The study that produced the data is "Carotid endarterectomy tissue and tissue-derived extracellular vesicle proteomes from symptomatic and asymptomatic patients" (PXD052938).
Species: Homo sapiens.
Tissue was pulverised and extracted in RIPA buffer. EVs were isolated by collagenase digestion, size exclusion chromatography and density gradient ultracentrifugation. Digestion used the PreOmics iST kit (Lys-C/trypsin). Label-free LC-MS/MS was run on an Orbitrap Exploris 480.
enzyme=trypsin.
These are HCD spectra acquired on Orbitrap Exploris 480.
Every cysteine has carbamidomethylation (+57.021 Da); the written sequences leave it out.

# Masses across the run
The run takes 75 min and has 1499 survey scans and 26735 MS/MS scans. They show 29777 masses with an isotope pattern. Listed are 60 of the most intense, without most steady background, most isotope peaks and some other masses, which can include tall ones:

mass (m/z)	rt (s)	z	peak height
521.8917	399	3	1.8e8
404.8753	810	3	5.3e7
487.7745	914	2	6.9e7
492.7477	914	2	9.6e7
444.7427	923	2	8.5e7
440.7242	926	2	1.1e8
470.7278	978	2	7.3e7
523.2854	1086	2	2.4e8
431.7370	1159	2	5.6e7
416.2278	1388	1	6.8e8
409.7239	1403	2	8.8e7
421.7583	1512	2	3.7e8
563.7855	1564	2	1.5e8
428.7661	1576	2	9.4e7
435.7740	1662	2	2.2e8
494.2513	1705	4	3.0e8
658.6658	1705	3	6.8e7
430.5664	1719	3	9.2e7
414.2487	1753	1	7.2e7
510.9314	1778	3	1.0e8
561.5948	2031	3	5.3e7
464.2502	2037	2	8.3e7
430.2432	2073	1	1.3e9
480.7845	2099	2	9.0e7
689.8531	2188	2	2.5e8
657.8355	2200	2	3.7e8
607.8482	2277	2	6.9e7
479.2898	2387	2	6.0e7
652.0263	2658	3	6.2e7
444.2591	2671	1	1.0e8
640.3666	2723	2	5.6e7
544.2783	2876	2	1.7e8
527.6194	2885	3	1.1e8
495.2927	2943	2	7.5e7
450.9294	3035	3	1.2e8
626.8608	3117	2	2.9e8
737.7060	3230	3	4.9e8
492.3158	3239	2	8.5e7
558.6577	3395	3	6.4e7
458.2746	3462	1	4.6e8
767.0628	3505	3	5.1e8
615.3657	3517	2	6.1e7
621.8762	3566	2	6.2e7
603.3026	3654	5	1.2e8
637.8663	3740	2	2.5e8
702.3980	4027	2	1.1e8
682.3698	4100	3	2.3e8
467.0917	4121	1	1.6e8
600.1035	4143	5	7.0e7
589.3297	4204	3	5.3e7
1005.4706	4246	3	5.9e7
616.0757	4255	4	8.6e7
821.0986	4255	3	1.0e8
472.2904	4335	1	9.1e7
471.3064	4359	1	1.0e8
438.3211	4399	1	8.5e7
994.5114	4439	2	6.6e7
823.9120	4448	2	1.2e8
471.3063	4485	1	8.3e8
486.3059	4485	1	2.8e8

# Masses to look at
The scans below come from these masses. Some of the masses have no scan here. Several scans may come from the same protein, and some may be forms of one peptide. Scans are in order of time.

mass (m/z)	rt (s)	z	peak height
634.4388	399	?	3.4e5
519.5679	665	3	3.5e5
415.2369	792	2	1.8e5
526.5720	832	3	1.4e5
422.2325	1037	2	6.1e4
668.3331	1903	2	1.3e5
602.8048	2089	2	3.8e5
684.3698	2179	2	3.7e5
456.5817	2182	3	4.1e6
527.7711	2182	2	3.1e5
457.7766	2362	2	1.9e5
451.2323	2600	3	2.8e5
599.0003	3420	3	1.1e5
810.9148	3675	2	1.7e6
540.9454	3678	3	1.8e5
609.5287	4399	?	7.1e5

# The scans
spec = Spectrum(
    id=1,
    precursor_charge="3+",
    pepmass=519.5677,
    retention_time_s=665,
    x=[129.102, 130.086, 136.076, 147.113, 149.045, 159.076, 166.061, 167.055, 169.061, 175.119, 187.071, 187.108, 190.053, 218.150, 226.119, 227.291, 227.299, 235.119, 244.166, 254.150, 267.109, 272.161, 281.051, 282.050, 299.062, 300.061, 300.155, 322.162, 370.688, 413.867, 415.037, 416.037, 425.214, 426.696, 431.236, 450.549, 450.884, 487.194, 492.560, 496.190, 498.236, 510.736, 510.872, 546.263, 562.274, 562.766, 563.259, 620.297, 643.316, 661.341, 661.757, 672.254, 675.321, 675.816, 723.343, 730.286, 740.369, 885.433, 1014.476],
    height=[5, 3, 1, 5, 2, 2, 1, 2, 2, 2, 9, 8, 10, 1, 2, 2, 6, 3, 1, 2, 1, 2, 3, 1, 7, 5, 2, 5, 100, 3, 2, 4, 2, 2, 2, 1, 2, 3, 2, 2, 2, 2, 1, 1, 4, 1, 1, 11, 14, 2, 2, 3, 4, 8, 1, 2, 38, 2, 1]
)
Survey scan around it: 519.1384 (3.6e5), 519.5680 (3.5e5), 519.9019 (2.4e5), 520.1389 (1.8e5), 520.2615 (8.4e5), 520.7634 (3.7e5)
Ranking: {"[Acetyl]-M[Oxidation]QPQESHVHYSR": 0.99}
Protein: Small integral membrane protein 1 (SMIM1, B2RUZ4)
Annotation: immonium Y (136.08); y1+ (175.12); b1+ (190.05); y10+++ (413.87); y3+ (425.21); precursor-CH4SO+++ (498.24); y4+ (562.27); y9-H2O++ (562.77); y9-NH3++ (563.26); y10++ (620.30); y5+ (661.34); y11-H2O++ (675.32); y11-NH3++ (675.82); y7+ (885.43); y8+ (1014.48)
Likely interfering peptide: EGIPPDQQR (2+, m/z 520.26): b2+ (187.07); b3+ (300.16); y3+ (431.24); y4+ (546.26); y5+ (643.32); y6+ (740.37)

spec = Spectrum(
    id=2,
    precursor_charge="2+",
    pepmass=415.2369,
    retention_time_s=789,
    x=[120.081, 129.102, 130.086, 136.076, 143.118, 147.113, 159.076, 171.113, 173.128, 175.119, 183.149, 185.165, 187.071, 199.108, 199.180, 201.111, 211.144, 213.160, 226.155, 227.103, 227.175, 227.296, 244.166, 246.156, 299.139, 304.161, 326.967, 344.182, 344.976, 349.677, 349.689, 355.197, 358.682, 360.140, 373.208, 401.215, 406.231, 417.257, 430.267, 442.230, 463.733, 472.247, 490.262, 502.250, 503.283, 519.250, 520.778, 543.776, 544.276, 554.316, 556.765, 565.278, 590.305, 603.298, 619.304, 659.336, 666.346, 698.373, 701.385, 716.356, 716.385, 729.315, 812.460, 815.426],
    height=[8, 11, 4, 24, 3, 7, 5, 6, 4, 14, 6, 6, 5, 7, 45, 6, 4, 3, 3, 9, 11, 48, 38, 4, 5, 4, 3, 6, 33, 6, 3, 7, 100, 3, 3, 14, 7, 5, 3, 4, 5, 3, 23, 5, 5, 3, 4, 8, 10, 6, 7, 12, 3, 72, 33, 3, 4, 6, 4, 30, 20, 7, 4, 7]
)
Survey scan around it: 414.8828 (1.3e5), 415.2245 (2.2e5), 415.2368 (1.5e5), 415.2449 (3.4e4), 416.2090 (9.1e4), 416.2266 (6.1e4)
Ranking: {"ILTEEPK": 0.99}
Protein: Serum paraoxonase/arylesterase 1 (PON1, P27169)
Annotation: y1-H2O+ (129.10); y1-NH3+ (130.09); y1+ (147.11); a2+ (199.18); y2-H2O+ (226.16); b2+ (227.18); y2+ (244.17); internal LTE (344.18); y6-H2O++ (349.69); y3-H2O+ (355.20); internal TEE (360.14); y3+ (373.21); precursor-H2O++ (406.23); y4+ (502.25); y5+ (603.30); y6-H2O+ (698.37); y6+ (716.39)

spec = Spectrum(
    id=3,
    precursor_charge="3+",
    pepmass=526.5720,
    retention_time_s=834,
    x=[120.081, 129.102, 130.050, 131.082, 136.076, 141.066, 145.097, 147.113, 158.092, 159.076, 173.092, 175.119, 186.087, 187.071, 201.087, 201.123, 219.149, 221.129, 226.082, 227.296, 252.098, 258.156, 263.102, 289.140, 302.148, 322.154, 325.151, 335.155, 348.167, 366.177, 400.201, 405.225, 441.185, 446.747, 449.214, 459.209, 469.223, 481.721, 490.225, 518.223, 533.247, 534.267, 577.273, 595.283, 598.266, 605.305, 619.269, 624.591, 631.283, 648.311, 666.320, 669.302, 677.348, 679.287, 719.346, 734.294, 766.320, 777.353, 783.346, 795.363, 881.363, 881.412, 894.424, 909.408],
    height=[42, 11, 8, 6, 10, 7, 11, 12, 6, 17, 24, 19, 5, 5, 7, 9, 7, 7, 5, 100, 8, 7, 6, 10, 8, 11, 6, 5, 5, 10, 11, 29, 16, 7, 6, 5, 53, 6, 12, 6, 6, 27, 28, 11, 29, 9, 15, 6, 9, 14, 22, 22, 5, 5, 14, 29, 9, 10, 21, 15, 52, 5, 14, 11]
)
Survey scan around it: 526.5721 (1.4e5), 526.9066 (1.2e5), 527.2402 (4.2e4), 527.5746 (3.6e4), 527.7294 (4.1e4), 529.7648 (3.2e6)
Ranking: {"EVHTQAENAEFM[Oxidation]R": 0.99}
Protein: Heme oxygenase 1 (HMOX1, P09601)
Annotation: immonium F (120.08); y1-NH3+ (158.09); y1+ (175.12); internal NA (186.09); internal AE (201.09); a2+ (201.12); y2-CH4SO+ (258.16); b5-H2O++ (289.14); y2+ (322.15); b6-NH3++ (325.15); y5++ (335.16); b3-H2O+ (348.17); b3+ (366.18); y3-CH4SO+ (405.23); b4-H2O+ (449.21); y3+ (469.22); b9-H2O++ (481.72); y4-CH4SO+ (534.27); b5-H2O+ (577.27); b5+ (595.28); y4+ (598.27); y5-CH4SO+ (605.31); b6-H2O+ (648.31); b6+ (666.32); y5+ (669.30); y6-CH4SO+ (719.35); y6-NH3+ (766.32); b7-H2O+ (777.35); y6+ (783.35); b7+ (795.36); a8+ (881.41); b8+ (909.41)
Likely interfering peptide: ATFDEEEGR (2+, m/z 527.23): b2+ (173.09); y4+ (490.23); y5+ (619.27); y6+ (734.29); y7+ (881.36)

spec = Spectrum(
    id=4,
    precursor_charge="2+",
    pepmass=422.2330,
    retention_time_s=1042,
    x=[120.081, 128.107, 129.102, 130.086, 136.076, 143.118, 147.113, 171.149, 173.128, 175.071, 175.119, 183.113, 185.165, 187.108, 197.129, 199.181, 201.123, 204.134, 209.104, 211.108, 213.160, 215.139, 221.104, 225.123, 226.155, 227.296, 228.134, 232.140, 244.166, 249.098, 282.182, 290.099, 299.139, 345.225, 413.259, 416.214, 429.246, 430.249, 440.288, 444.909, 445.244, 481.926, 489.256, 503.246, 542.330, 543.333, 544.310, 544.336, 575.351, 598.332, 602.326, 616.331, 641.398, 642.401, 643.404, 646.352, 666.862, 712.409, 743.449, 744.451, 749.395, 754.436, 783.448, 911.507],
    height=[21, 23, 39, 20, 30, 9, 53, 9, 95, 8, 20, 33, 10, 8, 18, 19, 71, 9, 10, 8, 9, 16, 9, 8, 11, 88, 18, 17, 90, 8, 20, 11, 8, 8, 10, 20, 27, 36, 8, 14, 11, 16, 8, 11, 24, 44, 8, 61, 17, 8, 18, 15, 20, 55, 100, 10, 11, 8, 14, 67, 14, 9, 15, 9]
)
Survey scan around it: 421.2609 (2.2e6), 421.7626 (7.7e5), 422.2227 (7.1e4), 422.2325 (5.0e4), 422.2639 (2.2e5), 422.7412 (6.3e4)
Ranking: {"INISPDGK": 0.85}
Protein: Serum paraoxonase/arylesterase 1 (PON1, P27169)
Annotation: y1-H2O+ (129.10); y1-NH3+ (130.09); y1+ (147.11); y2-NH3+ (187.11); y2+ (204.13); b2-NH3+ (211.11); b2+ (228.13); y4+ (416.21); y5+ (503.25); y6+ (616.33)

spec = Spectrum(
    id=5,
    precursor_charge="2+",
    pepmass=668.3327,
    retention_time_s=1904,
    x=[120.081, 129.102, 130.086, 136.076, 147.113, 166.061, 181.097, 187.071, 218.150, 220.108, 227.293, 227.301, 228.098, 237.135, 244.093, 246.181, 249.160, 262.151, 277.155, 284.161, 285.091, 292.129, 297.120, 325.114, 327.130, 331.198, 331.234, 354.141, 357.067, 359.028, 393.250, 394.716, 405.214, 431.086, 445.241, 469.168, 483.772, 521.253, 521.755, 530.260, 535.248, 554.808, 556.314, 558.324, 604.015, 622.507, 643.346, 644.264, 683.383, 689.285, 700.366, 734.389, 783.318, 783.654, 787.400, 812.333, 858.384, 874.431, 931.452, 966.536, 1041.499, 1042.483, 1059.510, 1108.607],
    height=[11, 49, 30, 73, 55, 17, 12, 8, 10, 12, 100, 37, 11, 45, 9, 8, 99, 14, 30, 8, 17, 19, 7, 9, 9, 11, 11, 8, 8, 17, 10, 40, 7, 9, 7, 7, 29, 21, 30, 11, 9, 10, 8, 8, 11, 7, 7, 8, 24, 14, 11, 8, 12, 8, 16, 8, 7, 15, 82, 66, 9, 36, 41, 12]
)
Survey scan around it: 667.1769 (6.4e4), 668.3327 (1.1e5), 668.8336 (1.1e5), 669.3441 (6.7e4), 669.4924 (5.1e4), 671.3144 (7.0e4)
Ranking: {"IYQGSSGSYFVK": 0.99}
Protein: Phosphatidylinositol 4-kinase type 2-alpha (PI4K2A, Q9BTU6)
Annotation: immonium F (120.08); y1-H2O+ (129.10); y1-NH3+ (130.09); immonium Y (136.08); y1+ (147.11); y2+ (246.18); a2+ (249.16); b2+ (277.16); internal YQ (292.13); y3+ (393.25); b3+ (405.21); y10-H2O++ (521.25); y10++ (530.26); y4+ (556.31); y5+ (643.35); y6+ (700.37); y7+ (787.40); y8+ (874.43); y9+ (931.45); y10-H2O+ (1041.50); y10-NH3+ (1042.48); y10+ (1059.51)

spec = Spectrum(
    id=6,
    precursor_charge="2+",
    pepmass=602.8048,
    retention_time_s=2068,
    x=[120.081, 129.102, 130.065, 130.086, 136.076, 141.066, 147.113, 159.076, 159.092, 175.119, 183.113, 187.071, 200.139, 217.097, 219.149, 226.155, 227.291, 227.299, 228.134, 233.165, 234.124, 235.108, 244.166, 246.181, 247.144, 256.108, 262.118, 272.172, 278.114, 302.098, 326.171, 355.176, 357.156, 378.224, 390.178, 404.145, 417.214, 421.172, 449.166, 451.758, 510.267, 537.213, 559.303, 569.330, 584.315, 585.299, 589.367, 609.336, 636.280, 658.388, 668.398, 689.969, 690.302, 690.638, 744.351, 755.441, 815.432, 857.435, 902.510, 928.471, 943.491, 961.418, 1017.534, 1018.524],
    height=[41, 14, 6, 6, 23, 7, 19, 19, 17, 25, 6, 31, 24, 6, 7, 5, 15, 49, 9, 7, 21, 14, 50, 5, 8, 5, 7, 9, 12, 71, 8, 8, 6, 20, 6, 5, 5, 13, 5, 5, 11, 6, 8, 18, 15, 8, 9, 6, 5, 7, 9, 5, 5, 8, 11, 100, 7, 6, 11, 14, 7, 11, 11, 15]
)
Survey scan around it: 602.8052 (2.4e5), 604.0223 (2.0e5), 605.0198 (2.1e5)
Ranking: {"NFQM[Oxidation]VPLDPK": 0.99}
Protein: Thrombospondin-2 (THBS2, P35442)
Annotation: immonium F (120.08); y1-H2O+ (129.10); y1-NH3+ (130.09); y1+ (147.11); y2-H2O+ (226.16); a2+ (234.12); y2+ (244.17); b2+ (262.12); internal PLD (326.17); b3+ (390.18); b4+ (537.21); y5+ (569.33); b5+ (636.28); y6+ (668.40); y7+ (815.43); y8+ (943.49)

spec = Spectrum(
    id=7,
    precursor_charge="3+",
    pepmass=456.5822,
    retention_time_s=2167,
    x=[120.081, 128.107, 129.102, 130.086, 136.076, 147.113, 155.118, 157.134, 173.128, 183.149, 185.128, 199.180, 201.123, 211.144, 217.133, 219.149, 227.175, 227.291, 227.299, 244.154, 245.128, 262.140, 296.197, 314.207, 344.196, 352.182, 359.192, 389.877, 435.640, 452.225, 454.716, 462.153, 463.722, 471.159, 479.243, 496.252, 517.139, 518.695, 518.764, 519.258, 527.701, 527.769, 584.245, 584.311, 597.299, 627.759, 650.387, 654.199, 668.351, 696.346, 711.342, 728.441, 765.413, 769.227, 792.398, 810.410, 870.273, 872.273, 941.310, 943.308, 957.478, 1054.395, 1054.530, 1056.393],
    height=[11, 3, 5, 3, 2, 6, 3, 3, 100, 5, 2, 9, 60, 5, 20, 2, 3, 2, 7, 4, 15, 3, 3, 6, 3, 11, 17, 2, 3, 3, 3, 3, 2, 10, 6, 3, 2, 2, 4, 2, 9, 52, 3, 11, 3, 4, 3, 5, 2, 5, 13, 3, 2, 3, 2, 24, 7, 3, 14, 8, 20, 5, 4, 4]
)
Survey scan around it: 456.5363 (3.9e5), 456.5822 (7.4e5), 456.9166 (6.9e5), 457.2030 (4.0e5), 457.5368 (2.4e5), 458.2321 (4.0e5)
Ranking: {"TVLPFVNTHPDK": 0.99}
Protein: Integrin beta-2 (ITGB2, P05107)
Annotation: immonium F (120.08); y1-H2O+ (129.10); y1-NH3+ (130.09); y1+ (147.11); a2+ (173.13); internal LP-CO (183.15); b2+ (201.12); internal LP (211.14); internal PF-CO (217.13); internal PF (245.13); y2+ (262.14); b3-H2O+ (296.20); b3+ (314.21); internal PFV (344.20); y9+++ (352.18); y3+ (359.19); y10+++ (389.88); internal VNTH (452.23); y8++ (479.24); y4+ (496.25); y9-H2O++ (518.76); y9-NH3++ (519.26); y9++ (527.77); y10++ (584.31); y5+ (597.30); internal PFVNTH (696.35); y6+ (711.34); y7-H2O+ (792.40); y7+ (810.41); y8+ (957.48); y9+ (1054.53)

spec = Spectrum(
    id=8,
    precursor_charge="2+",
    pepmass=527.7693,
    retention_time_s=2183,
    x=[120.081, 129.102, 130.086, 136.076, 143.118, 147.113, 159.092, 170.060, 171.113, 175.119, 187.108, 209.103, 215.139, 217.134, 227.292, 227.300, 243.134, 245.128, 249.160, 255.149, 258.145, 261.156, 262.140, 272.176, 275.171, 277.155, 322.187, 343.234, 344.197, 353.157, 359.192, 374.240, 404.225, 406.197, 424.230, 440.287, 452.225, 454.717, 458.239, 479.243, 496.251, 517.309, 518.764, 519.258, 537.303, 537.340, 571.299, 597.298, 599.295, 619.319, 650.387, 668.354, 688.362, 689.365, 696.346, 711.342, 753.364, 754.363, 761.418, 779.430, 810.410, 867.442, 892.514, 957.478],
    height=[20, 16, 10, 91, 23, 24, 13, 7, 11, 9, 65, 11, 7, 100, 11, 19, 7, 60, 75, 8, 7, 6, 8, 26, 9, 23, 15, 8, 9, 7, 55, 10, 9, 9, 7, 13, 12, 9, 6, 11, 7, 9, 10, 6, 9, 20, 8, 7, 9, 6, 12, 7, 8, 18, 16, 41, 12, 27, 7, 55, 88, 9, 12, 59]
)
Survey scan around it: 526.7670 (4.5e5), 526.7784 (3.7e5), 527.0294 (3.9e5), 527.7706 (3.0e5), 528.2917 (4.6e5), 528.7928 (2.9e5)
Relative to scan 7, the neutral mass is about 313.20 Da lighter. The two peak together, so the shorter may have broken off the longer in the ion source. Recurring here: that scan's y2+, y3+, y4+, y5+, y6+, y7+, y8+ and y8++.
Ranking: {"PFVNTHPDK": 0.99}
Protein: Integrin beta-2 (ITGB2, P05107)
Annotation: immonium F (120.08); y1-H2O+ (129.10); y1-NH3+ (130.09); y1+ (147.11); a2+ (217.13); b2+ (245.13); y2+ (262.14); b3+ (344.20); internal NTH (353.16); y3+ (359.19); internal VNTH (452.23); b8++ (454.72); b4+ (458.24); y8++ (479.24); y4+ (496.25); precursor-H2O++ (518.76); precursor-NH3++ (519.26); y5+ (597.30); a6+ (668.35); b6+ (696.35); y6+ (711.34); y7+ (810.41); y8+ (957.48)

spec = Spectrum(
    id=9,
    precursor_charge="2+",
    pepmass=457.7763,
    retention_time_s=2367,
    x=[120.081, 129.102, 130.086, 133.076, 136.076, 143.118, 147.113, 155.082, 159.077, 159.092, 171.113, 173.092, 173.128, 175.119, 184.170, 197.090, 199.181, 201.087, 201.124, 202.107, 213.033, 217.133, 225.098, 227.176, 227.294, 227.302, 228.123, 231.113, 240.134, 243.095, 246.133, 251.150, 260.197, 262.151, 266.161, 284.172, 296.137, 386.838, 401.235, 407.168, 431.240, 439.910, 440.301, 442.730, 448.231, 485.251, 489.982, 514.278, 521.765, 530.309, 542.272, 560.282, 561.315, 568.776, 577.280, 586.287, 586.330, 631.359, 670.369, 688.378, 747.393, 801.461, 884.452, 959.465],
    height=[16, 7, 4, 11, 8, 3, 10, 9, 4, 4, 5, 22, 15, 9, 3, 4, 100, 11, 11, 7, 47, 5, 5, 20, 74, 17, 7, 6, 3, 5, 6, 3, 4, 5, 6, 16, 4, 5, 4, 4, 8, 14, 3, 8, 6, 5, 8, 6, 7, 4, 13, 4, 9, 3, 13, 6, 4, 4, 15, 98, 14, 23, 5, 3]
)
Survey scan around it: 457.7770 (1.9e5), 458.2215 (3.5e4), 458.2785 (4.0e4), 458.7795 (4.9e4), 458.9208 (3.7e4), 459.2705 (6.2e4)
Ranking: {"LIGTVFHK": 0.99}
Protein: Serum paraoxonase/arylesterase 1 (PON1, P27169) (or a close relative)
Annotation: immonium F (120.08); y1-H2O+ (129.10); y1-NH3+ (130.09); internal IG-CO (143.12); y1+ (147.11); internal GT (159.08); internal IG (171.11); internal TV-CO (173.13); a2+ (199.18); internal TV (201.12); b2+ (227.18); y2-H2O+ (266.16); y2+ (284.17); y7++ (401.24); y3+ (431.24); internal TVFH (485.25); y4+ (530.31); y5+ (631.36); y6-H2O+ (670.37); y6+ (688.38); y7+ (801.46)

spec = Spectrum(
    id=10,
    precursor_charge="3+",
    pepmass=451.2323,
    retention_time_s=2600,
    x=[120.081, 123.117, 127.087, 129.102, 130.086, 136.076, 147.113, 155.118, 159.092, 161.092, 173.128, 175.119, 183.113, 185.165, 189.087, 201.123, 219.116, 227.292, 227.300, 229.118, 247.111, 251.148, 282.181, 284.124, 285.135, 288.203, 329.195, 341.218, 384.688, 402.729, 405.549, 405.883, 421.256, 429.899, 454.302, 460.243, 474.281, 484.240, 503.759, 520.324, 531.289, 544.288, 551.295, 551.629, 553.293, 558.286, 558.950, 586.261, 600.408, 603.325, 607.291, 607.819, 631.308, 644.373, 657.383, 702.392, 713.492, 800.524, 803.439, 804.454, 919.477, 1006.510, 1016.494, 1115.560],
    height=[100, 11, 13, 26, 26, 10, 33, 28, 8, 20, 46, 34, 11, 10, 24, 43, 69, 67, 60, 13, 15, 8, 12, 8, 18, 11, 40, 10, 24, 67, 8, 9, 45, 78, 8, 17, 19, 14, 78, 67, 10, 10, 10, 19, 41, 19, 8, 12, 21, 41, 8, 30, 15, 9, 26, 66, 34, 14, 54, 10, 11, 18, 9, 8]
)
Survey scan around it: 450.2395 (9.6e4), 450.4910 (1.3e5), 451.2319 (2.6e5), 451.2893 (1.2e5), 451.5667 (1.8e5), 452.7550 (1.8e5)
Ranking: {"M[Oxidation]VVSDFHVFVR": 0.99}
Protein: Monoglyceride lipase (MGLL, Q99685)
Annotation: immonium F (120.08); y1+ (175.12); b2-CH4SO+ (183.11); a2+ (219.12); b2+ (247.11); b3-CH4SO+ (282.18); y5++ (329.20); y6++ (402.73); y3+ (421.26); precursor-CH4SO+++ (429.90); y7++ (460.24); b5-CH4SO+ (484.24); y8++ (503.76); y4+ (520.32); y9-H2O++ (544.29); y9++ (553.29); b6-CH4SO+ (631.31); y5+ (657.38); y6+ (804.45); y7+ (919.48); y8+ (1006.51)

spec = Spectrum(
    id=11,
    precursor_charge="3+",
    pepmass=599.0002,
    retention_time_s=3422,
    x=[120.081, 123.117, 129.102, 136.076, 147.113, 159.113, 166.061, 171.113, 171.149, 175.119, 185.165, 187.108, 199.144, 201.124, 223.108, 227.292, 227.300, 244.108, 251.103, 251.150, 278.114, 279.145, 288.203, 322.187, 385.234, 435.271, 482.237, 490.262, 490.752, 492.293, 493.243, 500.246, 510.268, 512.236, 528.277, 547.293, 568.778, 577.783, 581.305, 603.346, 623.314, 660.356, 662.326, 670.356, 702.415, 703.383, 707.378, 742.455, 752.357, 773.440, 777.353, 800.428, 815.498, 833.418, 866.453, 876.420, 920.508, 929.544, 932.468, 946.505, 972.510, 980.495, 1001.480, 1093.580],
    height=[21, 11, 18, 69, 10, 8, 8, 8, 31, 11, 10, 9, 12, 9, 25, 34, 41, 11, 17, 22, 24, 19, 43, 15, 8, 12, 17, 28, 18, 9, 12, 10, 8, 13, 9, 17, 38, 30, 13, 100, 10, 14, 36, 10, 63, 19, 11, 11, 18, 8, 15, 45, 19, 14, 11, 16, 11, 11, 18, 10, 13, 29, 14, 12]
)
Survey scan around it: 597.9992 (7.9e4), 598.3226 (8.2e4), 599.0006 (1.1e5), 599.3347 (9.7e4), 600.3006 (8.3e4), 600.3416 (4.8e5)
Ranking: {"IHALGPNYNLVISDLR": 0.99}
Protein: SLAM family member 5 (CD84, Q9UIB8)
Annotation: immonium Y (136.08); internal LG (171.11); y1+ (175.12); internal IS (201.12); b2+ (251.15); internal NY (278.11); y2+ (288.20); b3+ (322.19); b4+ (435.27); b9-NH3++ (482.24); y4+ (490.26); b9++ (490.75); b5+ (492.29); b10++ (547.29); y5+ (603.35); y6+ (702.42); b7+ (703.38); y7+ (815.50); b8+ (866.45); y8+ (929.54); b9+ (980.50); b10+ (1093.58)

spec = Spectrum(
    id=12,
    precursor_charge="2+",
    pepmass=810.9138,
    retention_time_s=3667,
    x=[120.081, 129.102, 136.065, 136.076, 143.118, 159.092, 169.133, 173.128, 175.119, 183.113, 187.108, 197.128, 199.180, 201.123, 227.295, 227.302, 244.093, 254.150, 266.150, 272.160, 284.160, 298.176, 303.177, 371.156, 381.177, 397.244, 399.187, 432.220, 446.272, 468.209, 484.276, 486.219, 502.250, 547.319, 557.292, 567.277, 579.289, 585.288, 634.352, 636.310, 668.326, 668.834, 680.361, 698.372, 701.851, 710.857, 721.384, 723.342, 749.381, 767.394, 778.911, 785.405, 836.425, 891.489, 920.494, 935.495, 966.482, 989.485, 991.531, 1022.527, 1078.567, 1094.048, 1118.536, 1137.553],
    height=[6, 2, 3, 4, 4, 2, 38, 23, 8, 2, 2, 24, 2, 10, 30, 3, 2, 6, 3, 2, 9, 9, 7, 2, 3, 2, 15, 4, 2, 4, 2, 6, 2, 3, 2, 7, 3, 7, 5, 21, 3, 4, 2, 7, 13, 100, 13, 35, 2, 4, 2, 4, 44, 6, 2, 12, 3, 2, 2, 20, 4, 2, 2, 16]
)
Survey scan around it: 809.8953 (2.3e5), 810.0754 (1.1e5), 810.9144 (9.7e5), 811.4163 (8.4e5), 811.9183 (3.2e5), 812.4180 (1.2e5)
Ranking: {"SLPVSDSVLSGFEQR": 0.99}
Protein: Complement component C8 gamma chain (C8G, P07360)
Annotation: immonium F (120.08); internal PV-CO (169.13); a2+ (173.13); y1+ (175.12); b2-H2O+ (183.11); internal VS (187.11); internal PV (197.13); b2+ (201.12); internal PVS-H2O (266.15); internal PVS (284.16); b3+ (298.18); y2+ (303.18); b4+ (397.24); internal PVSD (399.19); y3+ (432.22); b5+ (484.28); internal PVSDS (486.22); y4+ (579.29); internal PVSDSV (585.29); y5+ (636.31); b7-H2O+ (668.33); y13-H2O++ (701.85); y13++ (710.86); y6+ (723.34); y14++ (767.39); b8+ (785.41); y7+ (836.43); y8+ (935.50); y9+ (1022.53); y10+ (1137.55)

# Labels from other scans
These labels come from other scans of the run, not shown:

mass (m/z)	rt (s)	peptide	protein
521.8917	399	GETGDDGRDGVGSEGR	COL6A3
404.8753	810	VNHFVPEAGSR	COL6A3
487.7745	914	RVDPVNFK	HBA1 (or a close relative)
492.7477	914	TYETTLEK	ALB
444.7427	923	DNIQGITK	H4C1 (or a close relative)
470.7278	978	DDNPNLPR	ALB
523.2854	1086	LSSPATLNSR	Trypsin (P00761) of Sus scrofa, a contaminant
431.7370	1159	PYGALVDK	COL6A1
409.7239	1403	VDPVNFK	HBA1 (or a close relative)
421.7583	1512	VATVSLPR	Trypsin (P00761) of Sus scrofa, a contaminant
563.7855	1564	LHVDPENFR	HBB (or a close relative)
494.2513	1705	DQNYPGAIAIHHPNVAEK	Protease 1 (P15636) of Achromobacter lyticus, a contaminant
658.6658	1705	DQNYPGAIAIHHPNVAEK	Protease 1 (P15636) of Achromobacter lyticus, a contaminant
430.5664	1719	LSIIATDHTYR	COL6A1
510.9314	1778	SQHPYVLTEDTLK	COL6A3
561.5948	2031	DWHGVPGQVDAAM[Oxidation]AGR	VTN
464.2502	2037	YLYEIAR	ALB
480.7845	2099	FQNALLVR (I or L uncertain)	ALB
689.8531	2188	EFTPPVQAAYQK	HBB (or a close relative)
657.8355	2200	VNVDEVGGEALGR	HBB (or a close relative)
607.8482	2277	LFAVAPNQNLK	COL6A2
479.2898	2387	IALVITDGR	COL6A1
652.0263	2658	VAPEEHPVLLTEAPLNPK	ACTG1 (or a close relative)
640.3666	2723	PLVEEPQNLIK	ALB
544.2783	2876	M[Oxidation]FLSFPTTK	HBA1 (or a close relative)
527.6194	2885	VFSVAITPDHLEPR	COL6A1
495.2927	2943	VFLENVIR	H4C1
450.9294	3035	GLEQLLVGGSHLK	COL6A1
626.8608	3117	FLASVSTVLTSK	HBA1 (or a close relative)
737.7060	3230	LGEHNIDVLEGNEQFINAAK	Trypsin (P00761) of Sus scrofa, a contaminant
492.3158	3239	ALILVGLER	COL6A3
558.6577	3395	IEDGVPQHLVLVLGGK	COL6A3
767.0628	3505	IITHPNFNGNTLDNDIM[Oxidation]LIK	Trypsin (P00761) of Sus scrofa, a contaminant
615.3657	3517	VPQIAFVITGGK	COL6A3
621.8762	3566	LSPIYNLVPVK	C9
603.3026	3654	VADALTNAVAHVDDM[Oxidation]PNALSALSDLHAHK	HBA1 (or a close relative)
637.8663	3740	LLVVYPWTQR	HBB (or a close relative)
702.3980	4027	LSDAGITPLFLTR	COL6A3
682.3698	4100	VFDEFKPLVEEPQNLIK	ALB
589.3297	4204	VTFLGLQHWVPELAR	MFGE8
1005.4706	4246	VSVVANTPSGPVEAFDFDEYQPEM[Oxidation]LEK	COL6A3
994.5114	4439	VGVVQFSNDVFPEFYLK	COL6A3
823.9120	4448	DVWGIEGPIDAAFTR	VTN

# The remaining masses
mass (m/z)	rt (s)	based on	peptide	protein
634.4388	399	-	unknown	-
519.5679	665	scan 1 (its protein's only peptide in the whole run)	[Acetyl]-M[Oxidation]QPQESHVHYSR	SMIM1 (rests on one peptide)
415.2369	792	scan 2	ILTEEPK	PON1
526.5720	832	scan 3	EVHTQAENAEFM[Oxidation]R	HMOX1
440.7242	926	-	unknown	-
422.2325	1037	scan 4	INISPDGK	PON1
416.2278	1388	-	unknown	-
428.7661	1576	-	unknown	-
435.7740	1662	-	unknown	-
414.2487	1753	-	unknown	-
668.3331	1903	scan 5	IYQGSSGSYFVK	PI4K2A
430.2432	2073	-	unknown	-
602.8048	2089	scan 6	NFQM[Oxidation]VPLDPK	THBS2
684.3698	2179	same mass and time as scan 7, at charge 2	TVLPFVNTHPDK	ITGB2
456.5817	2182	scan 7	TVLPFVNTHPDK	ITGB2
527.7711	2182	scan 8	PFVNTHPDK	ITGB2
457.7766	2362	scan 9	LIGTVFHK	PON1 (or a close relative)
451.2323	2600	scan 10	M[Oxidation]VVSDFHVFVR	MGLL
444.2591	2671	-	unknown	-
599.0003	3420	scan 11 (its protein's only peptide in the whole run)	IHALGPNYNLVISDLR	CD84 (rests on one peptide)
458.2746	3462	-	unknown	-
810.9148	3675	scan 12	SLPVSDSVLSGFEQR	C8G
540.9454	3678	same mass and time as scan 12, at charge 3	SLPVSDSVLSGFEQR	C8G
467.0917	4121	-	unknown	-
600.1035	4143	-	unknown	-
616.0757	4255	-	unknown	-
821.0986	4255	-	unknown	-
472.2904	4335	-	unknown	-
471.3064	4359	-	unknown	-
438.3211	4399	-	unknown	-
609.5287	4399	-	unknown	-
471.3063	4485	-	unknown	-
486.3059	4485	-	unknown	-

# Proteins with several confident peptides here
- Scans 2, 4 and 9: 3 peptides of Serum paraoxonase/arylesterase 1 (PON1, P27169). These scans cover residues 226-233, 310-316 and 342-349 of its 355 residues. 1 of the peptides could also come from a close relative.
- Scans 7 and 8: 2 peptides of Integrin beta-2 (ITGB2, P05107). These scans cover residues 175-186 of its 769 residues.